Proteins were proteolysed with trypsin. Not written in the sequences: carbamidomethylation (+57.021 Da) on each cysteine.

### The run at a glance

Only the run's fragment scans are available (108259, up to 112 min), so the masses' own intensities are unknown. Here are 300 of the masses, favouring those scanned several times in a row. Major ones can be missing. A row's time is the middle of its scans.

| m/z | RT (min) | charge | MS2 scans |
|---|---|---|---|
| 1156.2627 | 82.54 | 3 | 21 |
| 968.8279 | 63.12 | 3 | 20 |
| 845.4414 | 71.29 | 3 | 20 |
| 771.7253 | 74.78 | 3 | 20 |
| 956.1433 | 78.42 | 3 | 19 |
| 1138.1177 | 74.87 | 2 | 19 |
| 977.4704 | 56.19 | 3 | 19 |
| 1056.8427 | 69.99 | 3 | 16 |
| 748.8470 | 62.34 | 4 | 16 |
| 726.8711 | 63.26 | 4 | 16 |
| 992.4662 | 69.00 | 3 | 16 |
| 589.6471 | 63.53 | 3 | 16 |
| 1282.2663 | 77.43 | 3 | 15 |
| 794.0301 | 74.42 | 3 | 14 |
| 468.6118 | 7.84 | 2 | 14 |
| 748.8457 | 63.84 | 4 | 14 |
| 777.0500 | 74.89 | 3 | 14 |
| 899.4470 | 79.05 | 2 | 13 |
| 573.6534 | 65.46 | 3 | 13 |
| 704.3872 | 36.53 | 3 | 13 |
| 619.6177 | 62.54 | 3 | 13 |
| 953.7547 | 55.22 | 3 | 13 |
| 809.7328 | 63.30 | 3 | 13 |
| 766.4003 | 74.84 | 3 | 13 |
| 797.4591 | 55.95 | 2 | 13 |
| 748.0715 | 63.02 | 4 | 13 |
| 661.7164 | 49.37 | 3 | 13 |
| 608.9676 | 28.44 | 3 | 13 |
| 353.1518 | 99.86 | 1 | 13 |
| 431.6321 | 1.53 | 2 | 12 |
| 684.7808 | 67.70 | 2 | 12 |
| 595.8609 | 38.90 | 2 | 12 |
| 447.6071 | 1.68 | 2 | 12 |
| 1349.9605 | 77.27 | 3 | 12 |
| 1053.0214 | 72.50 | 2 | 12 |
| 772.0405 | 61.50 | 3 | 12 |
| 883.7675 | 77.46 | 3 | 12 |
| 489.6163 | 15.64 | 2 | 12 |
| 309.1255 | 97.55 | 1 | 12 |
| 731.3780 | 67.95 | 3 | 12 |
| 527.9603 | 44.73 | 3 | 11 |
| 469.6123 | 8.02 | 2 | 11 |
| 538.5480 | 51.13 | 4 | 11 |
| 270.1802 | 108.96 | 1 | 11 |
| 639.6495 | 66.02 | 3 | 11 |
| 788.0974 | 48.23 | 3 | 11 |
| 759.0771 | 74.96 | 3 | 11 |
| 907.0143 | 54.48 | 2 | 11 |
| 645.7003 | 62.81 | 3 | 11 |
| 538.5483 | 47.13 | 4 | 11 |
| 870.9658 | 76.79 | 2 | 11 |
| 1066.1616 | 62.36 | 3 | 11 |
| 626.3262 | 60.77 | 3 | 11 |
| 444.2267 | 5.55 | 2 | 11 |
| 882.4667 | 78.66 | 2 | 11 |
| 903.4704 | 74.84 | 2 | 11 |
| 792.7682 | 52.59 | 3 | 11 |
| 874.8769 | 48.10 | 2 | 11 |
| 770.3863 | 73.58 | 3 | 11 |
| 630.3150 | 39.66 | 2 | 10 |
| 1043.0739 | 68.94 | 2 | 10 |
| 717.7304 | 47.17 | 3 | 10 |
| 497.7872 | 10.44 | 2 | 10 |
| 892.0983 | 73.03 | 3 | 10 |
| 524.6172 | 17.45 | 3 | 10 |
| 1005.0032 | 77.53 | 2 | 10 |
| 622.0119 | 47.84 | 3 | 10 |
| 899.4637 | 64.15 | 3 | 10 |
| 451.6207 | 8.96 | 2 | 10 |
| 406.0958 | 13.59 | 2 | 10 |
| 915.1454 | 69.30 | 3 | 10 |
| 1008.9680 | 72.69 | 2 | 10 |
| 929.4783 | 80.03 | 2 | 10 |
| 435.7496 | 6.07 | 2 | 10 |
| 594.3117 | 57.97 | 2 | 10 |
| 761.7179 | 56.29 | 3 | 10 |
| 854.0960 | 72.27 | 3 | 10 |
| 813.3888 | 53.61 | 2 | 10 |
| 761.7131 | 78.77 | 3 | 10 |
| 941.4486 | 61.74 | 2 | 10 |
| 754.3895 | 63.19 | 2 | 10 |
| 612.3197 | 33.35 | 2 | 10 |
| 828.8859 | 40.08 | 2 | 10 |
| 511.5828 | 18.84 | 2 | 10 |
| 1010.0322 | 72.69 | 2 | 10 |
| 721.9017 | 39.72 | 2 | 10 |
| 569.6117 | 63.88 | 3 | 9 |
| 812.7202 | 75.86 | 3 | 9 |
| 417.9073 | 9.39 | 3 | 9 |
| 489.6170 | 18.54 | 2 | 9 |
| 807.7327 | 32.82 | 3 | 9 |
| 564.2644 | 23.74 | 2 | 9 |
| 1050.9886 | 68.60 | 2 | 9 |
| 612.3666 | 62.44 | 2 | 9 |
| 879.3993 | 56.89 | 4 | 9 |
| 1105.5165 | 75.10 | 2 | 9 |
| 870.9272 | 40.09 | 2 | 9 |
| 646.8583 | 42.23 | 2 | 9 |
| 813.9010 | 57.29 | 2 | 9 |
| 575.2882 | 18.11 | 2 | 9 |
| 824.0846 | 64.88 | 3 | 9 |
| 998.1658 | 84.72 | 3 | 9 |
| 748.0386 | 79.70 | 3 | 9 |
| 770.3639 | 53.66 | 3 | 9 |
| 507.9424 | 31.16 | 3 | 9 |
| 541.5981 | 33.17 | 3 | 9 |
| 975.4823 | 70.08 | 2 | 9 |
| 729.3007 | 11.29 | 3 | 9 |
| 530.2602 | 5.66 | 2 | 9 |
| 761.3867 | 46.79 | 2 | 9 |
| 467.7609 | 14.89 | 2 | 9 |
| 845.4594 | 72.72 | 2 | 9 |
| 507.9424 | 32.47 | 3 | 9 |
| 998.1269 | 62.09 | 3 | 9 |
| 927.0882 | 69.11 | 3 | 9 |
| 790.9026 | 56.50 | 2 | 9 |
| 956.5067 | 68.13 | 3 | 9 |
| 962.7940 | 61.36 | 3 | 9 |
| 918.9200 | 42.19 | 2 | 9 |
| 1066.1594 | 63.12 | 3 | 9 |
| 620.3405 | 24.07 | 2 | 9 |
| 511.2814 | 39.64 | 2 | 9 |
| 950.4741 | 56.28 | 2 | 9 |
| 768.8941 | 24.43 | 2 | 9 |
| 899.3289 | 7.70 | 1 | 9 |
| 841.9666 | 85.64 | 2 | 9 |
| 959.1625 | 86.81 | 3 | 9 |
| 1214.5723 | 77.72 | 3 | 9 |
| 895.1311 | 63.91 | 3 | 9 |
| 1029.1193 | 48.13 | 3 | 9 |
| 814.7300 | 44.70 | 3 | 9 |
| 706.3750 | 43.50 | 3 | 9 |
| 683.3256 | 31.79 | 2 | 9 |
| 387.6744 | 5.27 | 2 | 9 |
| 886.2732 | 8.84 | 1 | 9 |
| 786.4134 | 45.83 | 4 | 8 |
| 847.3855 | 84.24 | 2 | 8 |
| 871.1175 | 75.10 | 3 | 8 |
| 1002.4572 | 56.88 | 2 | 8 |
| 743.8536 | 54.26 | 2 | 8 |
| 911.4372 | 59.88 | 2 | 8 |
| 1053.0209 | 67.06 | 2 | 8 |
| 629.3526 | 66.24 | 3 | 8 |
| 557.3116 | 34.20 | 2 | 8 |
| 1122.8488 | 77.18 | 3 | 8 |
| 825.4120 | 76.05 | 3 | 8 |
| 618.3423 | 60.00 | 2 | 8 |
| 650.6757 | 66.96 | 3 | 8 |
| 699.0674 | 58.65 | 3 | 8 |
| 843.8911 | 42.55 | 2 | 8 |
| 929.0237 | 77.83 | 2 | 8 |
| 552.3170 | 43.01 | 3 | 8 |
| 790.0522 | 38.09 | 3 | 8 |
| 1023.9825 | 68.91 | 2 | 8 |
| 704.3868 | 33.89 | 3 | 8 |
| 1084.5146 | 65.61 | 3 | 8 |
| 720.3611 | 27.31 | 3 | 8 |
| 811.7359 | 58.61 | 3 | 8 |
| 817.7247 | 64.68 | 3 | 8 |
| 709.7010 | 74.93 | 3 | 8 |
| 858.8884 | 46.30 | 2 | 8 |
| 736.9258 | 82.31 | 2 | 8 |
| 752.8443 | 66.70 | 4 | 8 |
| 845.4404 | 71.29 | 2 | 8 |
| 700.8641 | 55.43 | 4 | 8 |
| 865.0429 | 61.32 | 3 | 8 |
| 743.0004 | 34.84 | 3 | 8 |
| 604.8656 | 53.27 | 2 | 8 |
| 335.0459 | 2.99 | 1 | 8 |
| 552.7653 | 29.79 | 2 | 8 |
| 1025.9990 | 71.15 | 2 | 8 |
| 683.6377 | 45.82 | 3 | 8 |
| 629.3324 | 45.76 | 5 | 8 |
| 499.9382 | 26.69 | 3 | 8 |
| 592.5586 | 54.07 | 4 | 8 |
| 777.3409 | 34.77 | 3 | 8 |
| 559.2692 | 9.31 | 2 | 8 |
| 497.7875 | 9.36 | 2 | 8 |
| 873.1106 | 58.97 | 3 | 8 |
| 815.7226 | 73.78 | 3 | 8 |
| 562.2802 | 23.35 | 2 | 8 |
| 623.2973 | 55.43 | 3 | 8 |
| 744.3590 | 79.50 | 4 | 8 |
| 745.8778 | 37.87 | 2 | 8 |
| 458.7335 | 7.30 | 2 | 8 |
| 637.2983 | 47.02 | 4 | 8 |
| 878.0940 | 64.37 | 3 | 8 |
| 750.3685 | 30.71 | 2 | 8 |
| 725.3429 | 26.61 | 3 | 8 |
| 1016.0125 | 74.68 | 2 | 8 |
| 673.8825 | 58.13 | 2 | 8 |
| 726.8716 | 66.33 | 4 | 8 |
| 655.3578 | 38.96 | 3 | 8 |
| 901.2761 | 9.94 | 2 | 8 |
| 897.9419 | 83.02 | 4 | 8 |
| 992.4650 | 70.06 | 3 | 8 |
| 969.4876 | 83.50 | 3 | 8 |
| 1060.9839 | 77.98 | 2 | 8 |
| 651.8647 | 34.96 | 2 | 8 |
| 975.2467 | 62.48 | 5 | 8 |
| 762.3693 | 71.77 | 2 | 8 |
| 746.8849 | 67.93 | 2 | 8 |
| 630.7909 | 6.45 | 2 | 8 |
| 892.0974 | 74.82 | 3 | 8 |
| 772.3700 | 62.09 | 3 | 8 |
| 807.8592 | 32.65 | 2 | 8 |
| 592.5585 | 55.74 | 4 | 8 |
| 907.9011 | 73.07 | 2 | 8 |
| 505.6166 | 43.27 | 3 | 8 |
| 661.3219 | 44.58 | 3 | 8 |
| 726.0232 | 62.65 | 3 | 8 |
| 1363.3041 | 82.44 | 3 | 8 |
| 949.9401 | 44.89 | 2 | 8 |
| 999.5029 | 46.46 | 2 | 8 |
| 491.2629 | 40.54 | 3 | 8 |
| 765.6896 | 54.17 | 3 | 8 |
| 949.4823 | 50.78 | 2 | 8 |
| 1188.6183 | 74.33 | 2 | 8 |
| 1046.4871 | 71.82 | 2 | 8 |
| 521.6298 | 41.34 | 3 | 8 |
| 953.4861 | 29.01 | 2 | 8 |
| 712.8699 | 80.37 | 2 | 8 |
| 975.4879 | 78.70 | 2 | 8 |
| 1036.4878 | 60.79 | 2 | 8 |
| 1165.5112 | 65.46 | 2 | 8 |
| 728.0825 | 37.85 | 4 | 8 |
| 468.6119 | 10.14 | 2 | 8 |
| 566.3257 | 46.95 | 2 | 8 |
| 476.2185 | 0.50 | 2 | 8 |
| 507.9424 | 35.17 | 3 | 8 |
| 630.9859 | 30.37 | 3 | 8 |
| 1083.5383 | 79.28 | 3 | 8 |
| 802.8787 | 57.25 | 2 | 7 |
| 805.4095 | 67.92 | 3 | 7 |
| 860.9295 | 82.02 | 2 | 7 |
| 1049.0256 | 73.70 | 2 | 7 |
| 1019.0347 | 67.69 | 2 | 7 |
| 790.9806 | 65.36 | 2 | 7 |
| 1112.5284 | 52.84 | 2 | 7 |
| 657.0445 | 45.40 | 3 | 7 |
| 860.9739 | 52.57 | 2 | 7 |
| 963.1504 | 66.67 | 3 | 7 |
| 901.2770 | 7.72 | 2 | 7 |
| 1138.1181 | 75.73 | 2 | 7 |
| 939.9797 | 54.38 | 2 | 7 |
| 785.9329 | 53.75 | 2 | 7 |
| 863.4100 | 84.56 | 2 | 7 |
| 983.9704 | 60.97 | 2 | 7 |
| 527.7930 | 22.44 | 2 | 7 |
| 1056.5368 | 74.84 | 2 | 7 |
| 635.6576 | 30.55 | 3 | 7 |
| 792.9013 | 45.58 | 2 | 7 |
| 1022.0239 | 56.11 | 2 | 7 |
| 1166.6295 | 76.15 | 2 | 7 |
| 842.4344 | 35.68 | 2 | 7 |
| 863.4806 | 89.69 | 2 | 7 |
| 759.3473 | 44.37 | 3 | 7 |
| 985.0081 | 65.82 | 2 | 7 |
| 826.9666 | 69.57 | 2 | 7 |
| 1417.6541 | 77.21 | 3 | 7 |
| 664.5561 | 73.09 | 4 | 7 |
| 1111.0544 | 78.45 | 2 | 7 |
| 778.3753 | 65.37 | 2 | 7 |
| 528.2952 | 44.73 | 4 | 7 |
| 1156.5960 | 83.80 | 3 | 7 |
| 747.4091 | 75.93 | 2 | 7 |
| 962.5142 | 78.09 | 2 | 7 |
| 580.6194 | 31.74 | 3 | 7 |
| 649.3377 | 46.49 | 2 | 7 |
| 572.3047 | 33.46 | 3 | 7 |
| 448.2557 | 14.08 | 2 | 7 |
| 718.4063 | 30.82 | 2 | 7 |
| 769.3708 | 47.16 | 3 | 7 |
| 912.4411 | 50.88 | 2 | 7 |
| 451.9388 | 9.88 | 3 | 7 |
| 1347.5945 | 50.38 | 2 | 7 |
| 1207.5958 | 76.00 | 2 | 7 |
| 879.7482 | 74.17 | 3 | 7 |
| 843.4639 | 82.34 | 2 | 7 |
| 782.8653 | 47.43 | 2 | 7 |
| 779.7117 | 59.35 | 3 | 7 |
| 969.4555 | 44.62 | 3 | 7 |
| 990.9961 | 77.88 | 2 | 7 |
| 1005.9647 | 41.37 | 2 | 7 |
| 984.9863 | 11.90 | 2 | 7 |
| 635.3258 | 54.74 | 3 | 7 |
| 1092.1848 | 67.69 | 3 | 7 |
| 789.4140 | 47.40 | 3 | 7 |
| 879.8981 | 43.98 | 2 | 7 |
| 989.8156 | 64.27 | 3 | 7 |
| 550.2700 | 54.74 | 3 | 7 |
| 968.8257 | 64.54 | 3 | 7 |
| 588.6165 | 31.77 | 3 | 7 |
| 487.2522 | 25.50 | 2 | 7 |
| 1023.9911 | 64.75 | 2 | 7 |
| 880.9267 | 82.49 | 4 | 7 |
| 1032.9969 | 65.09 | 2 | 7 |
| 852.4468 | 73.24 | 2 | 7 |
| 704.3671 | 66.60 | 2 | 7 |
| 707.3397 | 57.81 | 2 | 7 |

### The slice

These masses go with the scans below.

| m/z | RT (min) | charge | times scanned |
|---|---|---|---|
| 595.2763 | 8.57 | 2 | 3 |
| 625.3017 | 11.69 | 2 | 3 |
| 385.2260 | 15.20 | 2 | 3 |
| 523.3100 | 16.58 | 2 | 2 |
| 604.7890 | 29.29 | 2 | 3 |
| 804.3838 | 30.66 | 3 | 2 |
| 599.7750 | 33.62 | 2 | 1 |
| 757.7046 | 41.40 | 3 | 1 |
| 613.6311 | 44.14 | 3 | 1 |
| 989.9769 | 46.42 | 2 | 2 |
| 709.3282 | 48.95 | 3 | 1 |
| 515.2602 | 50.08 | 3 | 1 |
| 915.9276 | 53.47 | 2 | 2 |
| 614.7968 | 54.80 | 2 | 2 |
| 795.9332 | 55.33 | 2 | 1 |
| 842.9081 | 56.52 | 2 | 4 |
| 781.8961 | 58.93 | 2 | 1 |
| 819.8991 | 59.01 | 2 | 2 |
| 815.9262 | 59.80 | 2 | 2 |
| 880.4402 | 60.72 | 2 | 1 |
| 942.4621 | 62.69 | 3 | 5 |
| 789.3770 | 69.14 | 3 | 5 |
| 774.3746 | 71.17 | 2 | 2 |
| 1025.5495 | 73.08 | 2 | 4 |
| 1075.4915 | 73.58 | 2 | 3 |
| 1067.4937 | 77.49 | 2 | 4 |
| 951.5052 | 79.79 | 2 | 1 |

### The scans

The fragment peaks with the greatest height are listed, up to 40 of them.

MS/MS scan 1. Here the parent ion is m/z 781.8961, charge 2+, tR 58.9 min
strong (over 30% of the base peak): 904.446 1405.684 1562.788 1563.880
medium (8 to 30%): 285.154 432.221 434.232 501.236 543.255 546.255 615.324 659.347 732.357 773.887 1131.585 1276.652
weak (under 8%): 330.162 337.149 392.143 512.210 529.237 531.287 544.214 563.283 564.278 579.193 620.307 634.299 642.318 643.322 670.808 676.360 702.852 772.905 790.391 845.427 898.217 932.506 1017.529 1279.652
Assignments:
285.15  b3
432.22  b4
434.23  y3
529.24  b5-NH3
543.26  internal NLEW
546.26  y4-NH3
563.28  y4
642.32  b6-NH3
659.35  b6
676.36  y5
732.36  y12²⁺
904.45  y7
1017.53  y8
1562.79  parent
Candidate peptides:
  VGQFNINNLEWTK, 99%

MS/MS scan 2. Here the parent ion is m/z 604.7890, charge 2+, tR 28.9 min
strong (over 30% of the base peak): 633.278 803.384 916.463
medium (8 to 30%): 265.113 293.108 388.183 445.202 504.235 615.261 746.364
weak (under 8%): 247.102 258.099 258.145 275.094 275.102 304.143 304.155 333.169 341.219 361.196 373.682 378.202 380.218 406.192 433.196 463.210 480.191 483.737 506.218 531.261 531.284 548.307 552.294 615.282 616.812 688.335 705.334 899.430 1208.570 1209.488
Assignments:
265.11  a2
275.10  b2-H2O
293.11  b2
304.16  y2
373.68  y6²⁺
378.20  a3
388.18  b3-H2O
406.19  b3
433.20  y3
445.20  b4-H2O
463.21  b4
504.24  y4
531.26  y9-H2O²⁺
615.28  y5-H2O
633.28  y5
705.33  b6
746.36  y6
803.38  y7
899.43  y8-NH3
916.46  y8
1208.57  parent
Candidate peptides:
  EYLGLEAEER, 99%

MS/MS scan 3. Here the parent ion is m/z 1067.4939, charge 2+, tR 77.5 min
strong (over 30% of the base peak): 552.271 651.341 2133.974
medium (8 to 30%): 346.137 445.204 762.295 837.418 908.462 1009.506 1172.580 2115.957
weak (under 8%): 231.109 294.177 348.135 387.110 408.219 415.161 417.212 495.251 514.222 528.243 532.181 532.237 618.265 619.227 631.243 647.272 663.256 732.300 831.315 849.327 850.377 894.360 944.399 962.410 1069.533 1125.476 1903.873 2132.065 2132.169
Assignments:
294.18  y2
346.14  b3
408.22  y3
417.21  a4
445.20  b4
495.25  y4
514.22  b5-H2O
532.24  b5
552.27  y5
647.27  b6
651.34  y6
762.30  b7
831.32  b8-H2O
837.42  y7
849.33  b8
908.46  y8
944.40  b9-H2O
962.41  b9
1009.51  y9
1125.48  b10
1172.58  y10
1903.87  y17
2133.97  parent
Candidate peptides:
  MVDVSDDSLYTAWVGSNFK, 99%

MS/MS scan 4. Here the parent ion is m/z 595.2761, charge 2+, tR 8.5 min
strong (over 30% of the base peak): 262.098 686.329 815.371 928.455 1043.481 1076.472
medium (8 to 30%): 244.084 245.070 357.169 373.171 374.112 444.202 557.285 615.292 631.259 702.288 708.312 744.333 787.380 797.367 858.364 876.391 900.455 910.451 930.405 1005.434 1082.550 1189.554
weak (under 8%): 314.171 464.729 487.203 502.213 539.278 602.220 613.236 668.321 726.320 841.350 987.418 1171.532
Assignments:
245.07  y2-NH3
262.10  y2
314.17  b3
357.17  y3-H2O
373.17  internal EKD
444.20  internal AEKD
464.73  b8²⁺
487.20  y4-NH3
502.21  internal EKDE
539.28  b5-H2O
557.29  b5
668.32  b6-H2O
686.33  b6
787.38  a7
797.37  b7-H2O
815.37  b7
858.36  y7-H2O
876.39  y7
900.46  a8
910.45  b8-H2O
928.46  b8
987.42  y8-H2O
1005.43  y8
1043.48  b9
1076.47  y9
1189.55  parent
Candidate peptides:
  IAEKDEEIDQ, 50%
  IAEKDEELDQ, 50%
I/L variants: identical fragment masses.

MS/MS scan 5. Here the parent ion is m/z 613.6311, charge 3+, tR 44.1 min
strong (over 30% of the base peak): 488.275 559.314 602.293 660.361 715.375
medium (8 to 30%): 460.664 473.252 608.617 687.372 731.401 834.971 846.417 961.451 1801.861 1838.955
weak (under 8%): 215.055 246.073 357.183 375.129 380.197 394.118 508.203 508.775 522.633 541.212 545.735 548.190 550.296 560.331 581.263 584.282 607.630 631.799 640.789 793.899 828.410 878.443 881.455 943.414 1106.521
Assignments:
394.12  internal YDD
473.25  b4
488.28  y4
545.74  b9-H2O²⁺
559.31  y5
581.26  b10-H2O²⁺
584.28  b5-H2O
602.29  b5
607.63  parent-H2O³⁺
640.79  b11²⁺
660.36  y6
715.38  b6
731.40  y7
828.41  y8-H2O
846.42  y8
878.44  b7
961.45  y9
Candidate peptides:
  KCIAEIYDDATAAEIR, 99%

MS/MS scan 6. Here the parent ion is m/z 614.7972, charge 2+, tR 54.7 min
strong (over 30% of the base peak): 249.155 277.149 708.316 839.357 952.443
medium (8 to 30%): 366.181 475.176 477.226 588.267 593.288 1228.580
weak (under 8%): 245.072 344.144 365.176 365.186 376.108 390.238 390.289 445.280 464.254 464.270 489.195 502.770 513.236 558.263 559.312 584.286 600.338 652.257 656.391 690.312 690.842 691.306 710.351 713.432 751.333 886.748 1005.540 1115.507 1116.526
Assignments:
249.16  a2
277.15  b2
344.14  internal DEV
365.19  y3
390.24  b3
464.25  y4
489.20  internal IMDE
558.26  y9²⁺
593.29  y5
690.31  y6-H2O
691.31  y6-NH3
708.32  y6
839.36  y7
952.44  y8
1115.51  y9
Candidate peptides:
  LYIMDEVMSK, 99%

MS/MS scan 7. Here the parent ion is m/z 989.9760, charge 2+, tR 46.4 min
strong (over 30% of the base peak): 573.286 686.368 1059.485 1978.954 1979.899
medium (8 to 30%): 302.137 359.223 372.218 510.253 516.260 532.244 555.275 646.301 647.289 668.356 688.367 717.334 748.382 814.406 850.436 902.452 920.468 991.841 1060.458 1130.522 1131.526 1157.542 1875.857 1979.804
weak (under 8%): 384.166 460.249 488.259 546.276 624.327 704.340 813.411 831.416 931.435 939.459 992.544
Assignments:
372.22  y3
516.26  b5
555.28  b6-H2O
573.29  b6
646.30  y6
647.29  y13²⁺
668.36  b7-H2O
686.37  b7
717.33  y7
831.42  b8-H2O
902.45  b9-H2O
920.47  b9
931.44  y9
1059.49  y11
1130.52  y12
1131.53  y12 M+1
1978.95  parent
Candidate peptides:
  ATTIEGLYAAGDVAGGCPQK, 90%

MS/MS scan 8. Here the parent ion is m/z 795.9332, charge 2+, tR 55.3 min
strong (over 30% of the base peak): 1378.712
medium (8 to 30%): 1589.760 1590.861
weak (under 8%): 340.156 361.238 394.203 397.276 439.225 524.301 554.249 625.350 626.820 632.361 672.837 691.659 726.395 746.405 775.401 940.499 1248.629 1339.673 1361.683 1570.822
Assignments:
340.16  internal PNQ
361.24  y3
439.23  internal PNQV
524.30  y4
554.25  internal PNQVD
625.35  y5
726.40  y6
746.41  y13²⁺
940.50  y8
1361.68  y12-NH3
1378.71  y12
1590.86  parent
Candidate peptides:
  VIPNQVDVTTYLTK, 99%

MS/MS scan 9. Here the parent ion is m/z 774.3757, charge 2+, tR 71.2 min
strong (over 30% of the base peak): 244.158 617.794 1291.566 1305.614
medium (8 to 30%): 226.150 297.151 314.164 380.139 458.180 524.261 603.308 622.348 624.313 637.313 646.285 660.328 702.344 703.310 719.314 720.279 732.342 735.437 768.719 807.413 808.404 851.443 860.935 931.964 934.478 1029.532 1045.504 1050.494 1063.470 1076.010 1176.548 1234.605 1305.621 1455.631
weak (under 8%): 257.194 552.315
Assignments:
314.16  b3
603.31  y5
617.79  y11²⁺
660.33  y6
807.41  y7
1050.49  y9
1234.61  y11
1305.62  y12
Candidate peptides:
  EIAPSGWFGPFDPK, 90%
Probably co-isolated: LGGDDFDQKVTDYMLAEFKK/3 at m/z 774.04, with y5 622.35, b7 720.28, y6 735.44, y8 1029.53, b11 1176.55, b12 1291.57

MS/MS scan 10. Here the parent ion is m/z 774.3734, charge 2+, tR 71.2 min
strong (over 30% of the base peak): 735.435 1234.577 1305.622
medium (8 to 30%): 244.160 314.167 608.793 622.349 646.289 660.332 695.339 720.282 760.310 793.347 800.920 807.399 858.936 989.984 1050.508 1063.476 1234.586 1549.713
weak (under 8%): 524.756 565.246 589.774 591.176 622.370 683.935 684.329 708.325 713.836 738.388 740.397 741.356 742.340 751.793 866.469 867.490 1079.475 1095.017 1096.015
The same precursor as scan 9 and at about the same time. The peaks in common include that scan's b3, y6, y7, y9, y11 and y12.
Assignments:
314.17  b3
608.79  y11-H2O²⁺
660.33  y6
741.36  b7
807.40  y7
1050.51  y9
1234.59  y11
1305.62  y12
Candidate peptides:
  EIAPSGWFGPFDPK, 90%

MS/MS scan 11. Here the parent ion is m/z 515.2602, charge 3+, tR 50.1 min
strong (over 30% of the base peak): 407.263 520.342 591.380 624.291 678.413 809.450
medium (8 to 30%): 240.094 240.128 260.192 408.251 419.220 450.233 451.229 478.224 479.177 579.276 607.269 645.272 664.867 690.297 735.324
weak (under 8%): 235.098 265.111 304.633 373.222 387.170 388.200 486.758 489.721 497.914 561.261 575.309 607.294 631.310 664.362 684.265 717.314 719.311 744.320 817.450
Assignments:
240.13  b2-H2O
260.19  y2
407.26  y3
450.23  a4
478.22  b4
520.34  y4
591.38  y5
607.27  b5
678.41  y6
717.31  b6-H2O
735.32  b6
809.45  y7
Candidate peptides:
  KEGYEQMSALFLK, 99%

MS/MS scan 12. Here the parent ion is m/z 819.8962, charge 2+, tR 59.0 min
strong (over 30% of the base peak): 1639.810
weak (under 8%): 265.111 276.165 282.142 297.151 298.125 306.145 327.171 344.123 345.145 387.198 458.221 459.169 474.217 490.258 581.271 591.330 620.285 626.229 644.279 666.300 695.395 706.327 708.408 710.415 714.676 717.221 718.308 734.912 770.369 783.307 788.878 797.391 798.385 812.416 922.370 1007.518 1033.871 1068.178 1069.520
Assignments:
327.17  b4-H2O
474.22  b5
708.41  y6
770.37  y14²⁺
Candidate peptides:
  VSSAEENVDGFMLIK, 60%

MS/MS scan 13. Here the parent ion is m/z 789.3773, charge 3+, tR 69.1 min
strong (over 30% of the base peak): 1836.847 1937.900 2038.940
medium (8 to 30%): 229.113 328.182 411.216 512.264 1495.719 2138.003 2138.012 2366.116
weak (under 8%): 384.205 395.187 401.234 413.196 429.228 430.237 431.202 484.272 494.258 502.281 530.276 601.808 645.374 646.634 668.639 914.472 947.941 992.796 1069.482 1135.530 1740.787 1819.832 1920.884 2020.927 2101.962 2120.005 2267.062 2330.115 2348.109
Assignments:
229.11  b2
328.18  b3
401.23  a4
411.22  b4-H2O
429.23  b4
502.28  a5
512.26  b5-H2O
530.28  b5
645.37  y5
1495.72  y13
1819.83  y16-NH3
1836.85  y16
1920.88  y17-NH3
1937.90  y17
2020.93  y18-H2O
2038.94  y18
2120.01  y19-H2O
2138.01  y19
2267.06  y20
2366.12  parent
Candidate peptides:
  VEVTTPEDYMGDVIGDINSRR, 90%

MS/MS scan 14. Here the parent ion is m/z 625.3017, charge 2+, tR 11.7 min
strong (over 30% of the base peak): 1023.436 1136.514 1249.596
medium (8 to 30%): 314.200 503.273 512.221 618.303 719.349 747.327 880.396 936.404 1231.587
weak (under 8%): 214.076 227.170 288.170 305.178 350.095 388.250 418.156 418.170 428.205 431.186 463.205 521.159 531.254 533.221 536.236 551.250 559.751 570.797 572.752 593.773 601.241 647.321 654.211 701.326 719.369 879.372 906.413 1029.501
Assignments:
418.17  b4
503.27  y4
531.25  b5
719.35  y6
747.33  b7
1249.60  parent
Candidate peptides:
  CASVISELDQK, 30%

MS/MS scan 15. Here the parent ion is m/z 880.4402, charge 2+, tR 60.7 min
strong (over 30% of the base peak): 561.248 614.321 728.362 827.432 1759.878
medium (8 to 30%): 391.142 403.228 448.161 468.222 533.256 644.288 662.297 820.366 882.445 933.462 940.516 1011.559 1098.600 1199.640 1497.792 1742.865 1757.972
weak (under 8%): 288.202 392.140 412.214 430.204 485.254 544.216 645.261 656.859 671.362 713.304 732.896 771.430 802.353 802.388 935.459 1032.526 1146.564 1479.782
Assignments:
288.20  y2
391.14  b3
403.23  y3
448.16  b4
533.26  a5
544.22  b5-NH3
561.25  b5
614.32  y5
644.29  b6-H2O
645.26  b6-NH3
656.86  y12²⁺
662.30  b6
728.36  y6
802.35  b8-H2O
820.37  b8
827.43  y7
933.46  b9
940.52  y8
1011.56  y9
1032.53  b10
1098.60  y10
1146.56  b11
1199.64  y11
1479.78  y14-H2O
1497.79  y14
1759.88  parent
Candidate peptides:
  MMQGLTSAIVNPNDLR, 99%

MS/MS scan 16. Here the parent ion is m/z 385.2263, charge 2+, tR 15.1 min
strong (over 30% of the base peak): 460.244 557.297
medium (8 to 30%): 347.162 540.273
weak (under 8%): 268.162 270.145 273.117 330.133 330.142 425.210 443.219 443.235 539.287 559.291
Assignments:
273.12  y2-NH3
330.14  y3-NH3
347.16  y3
443.22  y4-NH3
460.24  y4
539.29  y5-H2O
540.27  y5-NH3
557.30  y5
Candidate peptides:
  LVPLGDR, 90%

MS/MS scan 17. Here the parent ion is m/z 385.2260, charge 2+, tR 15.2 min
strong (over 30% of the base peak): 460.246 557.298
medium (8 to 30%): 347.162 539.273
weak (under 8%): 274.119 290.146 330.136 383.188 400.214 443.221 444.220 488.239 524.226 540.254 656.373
Same precursor as scan 16 and at about the same time. Shared peaks include that scan's y3, y4 and y5.
Assignments:
290.15  y2
330.14  y3-NH3
347.16  y3
383.19  internal PLGD
443.22  y4-NH3
460.25  y4
557.30  y5
656.37  y6
Candidate peptides:
  LVPLGDR, 99%

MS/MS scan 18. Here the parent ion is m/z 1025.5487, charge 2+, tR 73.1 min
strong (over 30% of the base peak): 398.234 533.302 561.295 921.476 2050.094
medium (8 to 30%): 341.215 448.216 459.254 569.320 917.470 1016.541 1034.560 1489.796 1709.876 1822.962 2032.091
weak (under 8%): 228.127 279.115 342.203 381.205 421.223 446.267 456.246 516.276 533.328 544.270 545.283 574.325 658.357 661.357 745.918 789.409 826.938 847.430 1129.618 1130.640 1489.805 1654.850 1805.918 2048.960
Assignments:
341.22  b3
398.23  b4
446.27  y4
456.25  internal PSTAV
533.30  a5
544.27  b5-NH3
561.30  b5
574.33  y5
658.36  b6
661.36  y6
826.94  y15²⁺
917.47  b9
921.48  y8
1016.54  b10
1034.56  y9
1129.62  b11
1489.81  y14
1709.88  y16
1805.92  y17-NH3
1822.96  y17
2050.09  parent
Candidate peptides:
  NILGYPSTAVLPYSQALSR, 99%

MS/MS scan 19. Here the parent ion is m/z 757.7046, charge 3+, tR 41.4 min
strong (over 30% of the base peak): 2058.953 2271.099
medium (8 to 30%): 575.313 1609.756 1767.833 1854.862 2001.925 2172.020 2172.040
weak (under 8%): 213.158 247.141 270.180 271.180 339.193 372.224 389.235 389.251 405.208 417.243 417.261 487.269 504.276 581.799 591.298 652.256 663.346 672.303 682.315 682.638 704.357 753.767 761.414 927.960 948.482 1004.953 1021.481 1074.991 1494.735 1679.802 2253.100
Assignments:
213.16  b2
270.18  b3
271.18  y2-NH3
372.22  y3-NH3
389.25  y3
417.24  b4
504.28  b5
575.31  y5
581.80  y11²⁺
682.32  b15-H2O²⁺
704.36  y14²⁺
761.41  y7
1021.48  y21-NH3²⁺
1494.74  y15
1609.76  y16
1767.83  b19
1854.86  y19
2001.93  y20
2058.95  y21
2172.04  y22
2271.10  parent
Candidate peptides:
  VLGFSSADSSSASKGESVADTIR, 99%

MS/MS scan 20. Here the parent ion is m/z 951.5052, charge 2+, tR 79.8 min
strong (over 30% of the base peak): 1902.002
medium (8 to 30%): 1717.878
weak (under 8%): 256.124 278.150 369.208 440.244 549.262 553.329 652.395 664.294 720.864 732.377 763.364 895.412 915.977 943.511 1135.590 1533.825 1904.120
Assignments:
256.12  internal PSA
278.15  y2
369.21  b4
440.24  b5
549.26  y5
553.33  b6
652.40  b7
664.29  y6
763.36  y7
915.98  y17²⁺
1135.59  y10
1717.88  y16
Candidate peptides:
  ALPSALVDKIMVDVGDMK, 99%

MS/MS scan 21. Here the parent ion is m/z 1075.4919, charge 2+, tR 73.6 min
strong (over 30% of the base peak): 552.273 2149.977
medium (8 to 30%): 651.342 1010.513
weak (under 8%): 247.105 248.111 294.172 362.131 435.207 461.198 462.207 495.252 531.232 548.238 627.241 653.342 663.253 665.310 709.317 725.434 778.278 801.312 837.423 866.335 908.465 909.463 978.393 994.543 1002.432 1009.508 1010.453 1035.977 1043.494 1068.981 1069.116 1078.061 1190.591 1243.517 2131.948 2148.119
Relative to scan 3, this peptide measures about 16.00 Da heavier. The peaks in common include scan 3's y4, y5, y6, y7, y8 and y9. Moved by the same mass: scan 3's b3 to 362.13, b4 to 461.20, b5 to 548.24, b6 to 663.25, b7 to 778.28.
Assignments:
247.11  b2
362.13  b3
461.20  b4
495.25  y4
548.24  b5
552.27  y5
651.34  y6
663.25  b6
778.28  b7
837.42  y7
908.47  y8
978.39  b9
1009.51  y9
Candidate peptides:
  M[+15.9949]VDVSDDSLYTAWVGSNFK, 99%

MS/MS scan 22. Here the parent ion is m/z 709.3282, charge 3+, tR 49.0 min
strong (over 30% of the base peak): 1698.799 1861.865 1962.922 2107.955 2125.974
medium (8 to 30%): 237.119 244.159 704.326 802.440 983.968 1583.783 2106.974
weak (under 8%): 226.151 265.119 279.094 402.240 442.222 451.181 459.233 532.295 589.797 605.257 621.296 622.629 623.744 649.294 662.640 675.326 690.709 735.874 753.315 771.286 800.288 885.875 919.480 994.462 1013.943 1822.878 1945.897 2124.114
Assignments:
237.12  a2
244.16  y2
265.12  b2
459.23  y8²⁺
605.26  b9²⁺
621.30  y15³⁺
771.29  b6
802.44  y7
1583.78  y13
1698.80  y14
1861.87  y15
1945.90  y16-NH3
1962.92  y16
2125.97  parent
Candidate peptides:
  YTYDNNYFKDPYQGIPK, 90%

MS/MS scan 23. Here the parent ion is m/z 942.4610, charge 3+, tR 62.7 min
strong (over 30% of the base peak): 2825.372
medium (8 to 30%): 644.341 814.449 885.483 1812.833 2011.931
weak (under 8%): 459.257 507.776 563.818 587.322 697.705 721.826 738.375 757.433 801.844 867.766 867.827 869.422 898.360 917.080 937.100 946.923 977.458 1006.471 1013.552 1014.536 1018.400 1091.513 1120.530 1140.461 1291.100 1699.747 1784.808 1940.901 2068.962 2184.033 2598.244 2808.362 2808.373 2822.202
Assignments: -
Candidate peptides: unassigned

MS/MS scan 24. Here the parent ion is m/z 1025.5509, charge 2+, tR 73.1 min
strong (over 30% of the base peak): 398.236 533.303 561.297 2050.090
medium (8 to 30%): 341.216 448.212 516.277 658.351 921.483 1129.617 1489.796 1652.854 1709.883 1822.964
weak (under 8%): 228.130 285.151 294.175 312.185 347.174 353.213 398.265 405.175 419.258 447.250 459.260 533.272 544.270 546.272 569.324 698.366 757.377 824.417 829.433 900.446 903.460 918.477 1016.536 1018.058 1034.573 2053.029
Same precursor as scan 18 and at about the same time. Shared peaks include scan 18's b6, b10, b11, y8, y9, y14, y16 and y17.
Assignments:
228.13  b2
341.22  b3
398.24  b4
405.18  internal GYPS
533.30  a5
544.27  b5-NH3
561.30  b5
569.32  internal PSTAVL
658.35  b6
824.42  y7
900.45  b9-NH3
903.46  y8-H2O
921.48  y8
1016.54  b10
1034.57  y9
1129.62  b11
1489.80  y14
1652.85  y15
1709.88  y16
1822.96  y17
2050.09  parent
Candidate peptides:
  NILGYPSTAVLPYSQALSR, 90%

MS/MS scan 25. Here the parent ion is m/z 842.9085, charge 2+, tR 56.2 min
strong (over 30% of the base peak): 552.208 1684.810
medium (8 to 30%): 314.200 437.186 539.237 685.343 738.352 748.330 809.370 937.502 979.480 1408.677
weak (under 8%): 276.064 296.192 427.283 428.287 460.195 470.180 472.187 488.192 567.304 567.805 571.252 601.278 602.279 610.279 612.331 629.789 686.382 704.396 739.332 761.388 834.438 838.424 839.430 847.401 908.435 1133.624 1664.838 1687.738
Assignments:
437.19  b3
472.19  internal CDPV
539.24  y4
552.21  b4
567.30  y10²⁺
567.81  y10²⁺ M+1
748.33  b6
761.39  y13²⁺
838.42  y7
839.43  y7 M+1
847.40  b7
937.50  y8
1133.62  y10
1408.68  y12
Candidate peptides:
  YLCDPVVVTVDNYK, 99%

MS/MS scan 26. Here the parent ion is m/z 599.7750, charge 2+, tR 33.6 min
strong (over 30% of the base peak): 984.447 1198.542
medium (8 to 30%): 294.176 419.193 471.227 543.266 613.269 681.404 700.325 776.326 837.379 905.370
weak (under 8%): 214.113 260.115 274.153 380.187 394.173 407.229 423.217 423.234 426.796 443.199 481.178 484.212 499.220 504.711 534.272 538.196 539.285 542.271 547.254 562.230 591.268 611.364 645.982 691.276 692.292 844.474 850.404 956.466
Assignments:
294.18  y2
419.19  y6²⁺
423.22  y3
471.23  a4
484.21  y7-NH3²⁺
499.22  b4
542.27  y8²⁺
591.27  parent-NH3²⁺
613.27  b5
700.33  y5
776.33  b6
837.38  y6
905.37  b7
984.45  y7
1198.54  parent
Candidate peptides:
  DVFHNYEFK, 99%

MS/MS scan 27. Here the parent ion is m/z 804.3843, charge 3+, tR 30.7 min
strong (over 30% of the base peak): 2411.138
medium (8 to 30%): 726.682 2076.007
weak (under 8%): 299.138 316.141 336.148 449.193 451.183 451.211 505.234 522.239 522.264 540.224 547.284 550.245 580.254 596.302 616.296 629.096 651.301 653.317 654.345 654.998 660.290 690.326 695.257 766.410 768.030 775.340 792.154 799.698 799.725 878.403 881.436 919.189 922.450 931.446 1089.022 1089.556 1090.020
Assignments:
336.15  b3
451.18  b4
522.26  y5-NH3
547.28  y11²⁺
550.25  b5
596.30  y6
651.30  b6
653.32  y7
766.41  y8
922.45  y18-H2O²⁺
931.45  y18²⁺
1089.02  y21²⁺
2076.01  y20
2411.14  parent
Candidate peptides:
  AYTDVTGDTEHKPMVIGGGTYAK, 90%

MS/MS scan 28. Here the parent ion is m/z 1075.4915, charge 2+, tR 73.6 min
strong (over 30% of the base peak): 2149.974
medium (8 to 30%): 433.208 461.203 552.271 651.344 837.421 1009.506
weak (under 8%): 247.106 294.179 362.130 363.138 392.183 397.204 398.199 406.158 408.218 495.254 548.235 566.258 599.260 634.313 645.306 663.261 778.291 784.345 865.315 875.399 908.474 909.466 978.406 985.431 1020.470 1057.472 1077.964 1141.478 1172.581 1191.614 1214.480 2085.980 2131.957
Same precursor as scan 21 and at about the same time. The peaks in common include scan 21's b6, b7, b9, y4, y5, y6, y7 and y9.
Assignments:
247.11  b2
294.18  y2
362.13  b3
397.20  b4-CH4SO
408.22  y3
433.21  a4
461.20  b4
495.25  y4
548.24  b5
552.27  y5
599.26  b6-CH4SO
634.31  y6-NH3
651.34  y6
663.26  b6
778.29  b7
837.42  y7
865.32  b8
978.41  b9
1009.51  y9
1141.48  b10
1172.58  y10
2149.97  parent
Candidate peptides:
  M[+15.9949]VDVSDDSLYTAWVGSNFK, 99%

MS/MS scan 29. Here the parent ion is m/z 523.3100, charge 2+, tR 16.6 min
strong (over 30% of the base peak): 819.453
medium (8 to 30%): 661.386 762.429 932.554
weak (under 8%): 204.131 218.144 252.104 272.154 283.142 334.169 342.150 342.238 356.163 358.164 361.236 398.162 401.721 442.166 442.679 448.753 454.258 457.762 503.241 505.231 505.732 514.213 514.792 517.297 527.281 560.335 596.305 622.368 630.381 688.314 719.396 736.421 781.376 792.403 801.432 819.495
Assignments:
272.15  y5-NH3²⁺
361.24  y3
401.72  y8-NH3²⁺
457.76  y9-H2O²⁺
514.79  parent-NH3²⁺
560.34  y5
661.39  y6
762.43  y7
801.43  y8-H2O
819.45  y8
932.55  y9
Candidate peptides:
  LIGTTAQTIK, 95%

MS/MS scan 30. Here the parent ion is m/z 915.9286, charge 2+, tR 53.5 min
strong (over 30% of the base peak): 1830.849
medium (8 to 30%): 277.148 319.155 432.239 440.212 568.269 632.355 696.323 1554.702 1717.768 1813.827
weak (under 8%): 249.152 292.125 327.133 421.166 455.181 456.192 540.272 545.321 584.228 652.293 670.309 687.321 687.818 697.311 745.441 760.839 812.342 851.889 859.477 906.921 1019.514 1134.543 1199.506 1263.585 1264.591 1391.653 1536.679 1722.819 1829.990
Assignments: -
Candidate peptides: unidentified

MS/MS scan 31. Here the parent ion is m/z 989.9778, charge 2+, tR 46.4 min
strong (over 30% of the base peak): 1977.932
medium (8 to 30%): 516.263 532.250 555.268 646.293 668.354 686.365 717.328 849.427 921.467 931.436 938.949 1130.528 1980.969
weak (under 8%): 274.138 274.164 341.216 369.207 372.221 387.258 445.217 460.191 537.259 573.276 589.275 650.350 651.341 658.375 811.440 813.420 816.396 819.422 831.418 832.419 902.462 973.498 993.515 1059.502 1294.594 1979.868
Same precursor as scan 7 and at about the same time. Shared peaks include scan 7's b5, b6, b7, y3, y6, y7 and y12.
Assignments:
274.14  b3
369.21  b4-H2O
372.22  y3
516.26  b5
532.25  y4
555.27  b6-H2O
573.28  b6
589.28  y5
646.29  y6
658.38  a7
668.35  b7-H2O
686.37  b7
717.33  y7
816.40  y8
831.42  b8-H2O
832.42  b8-H2O M+1
849.43  b8
902.46  b9-H2O
973.50  b10-H2O
1130.53  y12
Candidate peptides:
  ATTIEGLYAAGDVAGGCPQK, 99%

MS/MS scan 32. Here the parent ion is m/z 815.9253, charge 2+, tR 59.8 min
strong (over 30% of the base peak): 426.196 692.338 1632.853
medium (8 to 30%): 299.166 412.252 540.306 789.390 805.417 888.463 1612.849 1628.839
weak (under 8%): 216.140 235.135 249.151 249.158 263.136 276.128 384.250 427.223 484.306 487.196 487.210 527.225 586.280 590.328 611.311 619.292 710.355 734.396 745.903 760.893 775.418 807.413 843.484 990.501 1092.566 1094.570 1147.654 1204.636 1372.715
Assignments:
263.14  b2
412.25  internal IIGQ
426.20  b3
692.34  y6
734.40  y13²⁺
805.42  y7
807.41  parent-NH3²⁺
1092.57  y10
Candidate peptides:
  YVYISSIIGQCVTK, 90%

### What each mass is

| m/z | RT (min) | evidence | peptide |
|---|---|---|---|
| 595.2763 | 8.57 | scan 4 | IAEKDEEIDQ (I or L uncertain) |
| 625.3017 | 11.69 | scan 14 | CASVISELDQK (only a guess) |
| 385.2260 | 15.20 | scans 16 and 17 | LVPLGDR |
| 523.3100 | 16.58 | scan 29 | LIGTTAQTIK |
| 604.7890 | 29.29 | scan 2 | EYLGLEAEER |
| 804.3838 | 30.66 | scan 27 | AYTDVTGDTEHKPMVIGGGTYAK |
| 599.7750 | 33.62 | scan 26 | DVFHNYEFK |
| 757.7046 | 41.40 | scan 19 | VLGFSSADSSSASKGESVADTIR |
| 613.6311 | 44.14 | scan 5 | KCIAEIYDDATAAEIR |
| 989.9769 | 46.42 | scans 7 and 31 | ATTIEGLYAAGDVAGGCPQK |
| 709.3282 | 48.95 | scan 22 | YTYDNNYFKDPYQGIPK |
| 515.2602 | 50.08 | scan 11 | KEGYEQMSALFLK |
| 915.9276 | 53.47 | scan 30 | not assigned |
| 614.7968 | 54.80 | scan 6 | LYIMDEVMSK |
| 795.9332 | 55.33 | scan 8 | VIPNQVDVTTYLTK |
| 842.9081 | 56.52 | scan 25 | YLCDPVVVTVDNYK |
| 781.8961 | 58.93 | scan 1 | VGQFNINNLEWTK |
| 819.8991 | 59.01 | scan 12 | VSSAEENVDGFMLIK (uncertain) |
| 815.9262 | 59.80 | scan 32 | YVYISSIIGQCVTK |
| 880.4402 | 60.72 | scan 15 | MMQGLTSAIVNPNDLR |
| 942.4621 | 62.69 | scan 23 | not assigned |
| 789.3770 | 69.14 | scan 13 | VEVTTPEDYMGDVIGDINSRR |
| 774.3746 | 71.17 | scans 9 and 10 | EIAPSGWFGPFDPK |
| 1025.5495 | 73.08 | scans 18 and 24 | NILGYPSTAVLPYSQALSR |
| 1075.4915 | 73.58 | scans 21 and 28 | M[+15.9949]VDVSDDSLYTAWVGSNFK |
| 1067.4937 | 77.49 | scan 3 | MVDVSDDSLYTAWVGSNFK |
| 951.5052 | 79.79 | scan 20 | ALPSALVDKIMVDVGDMK |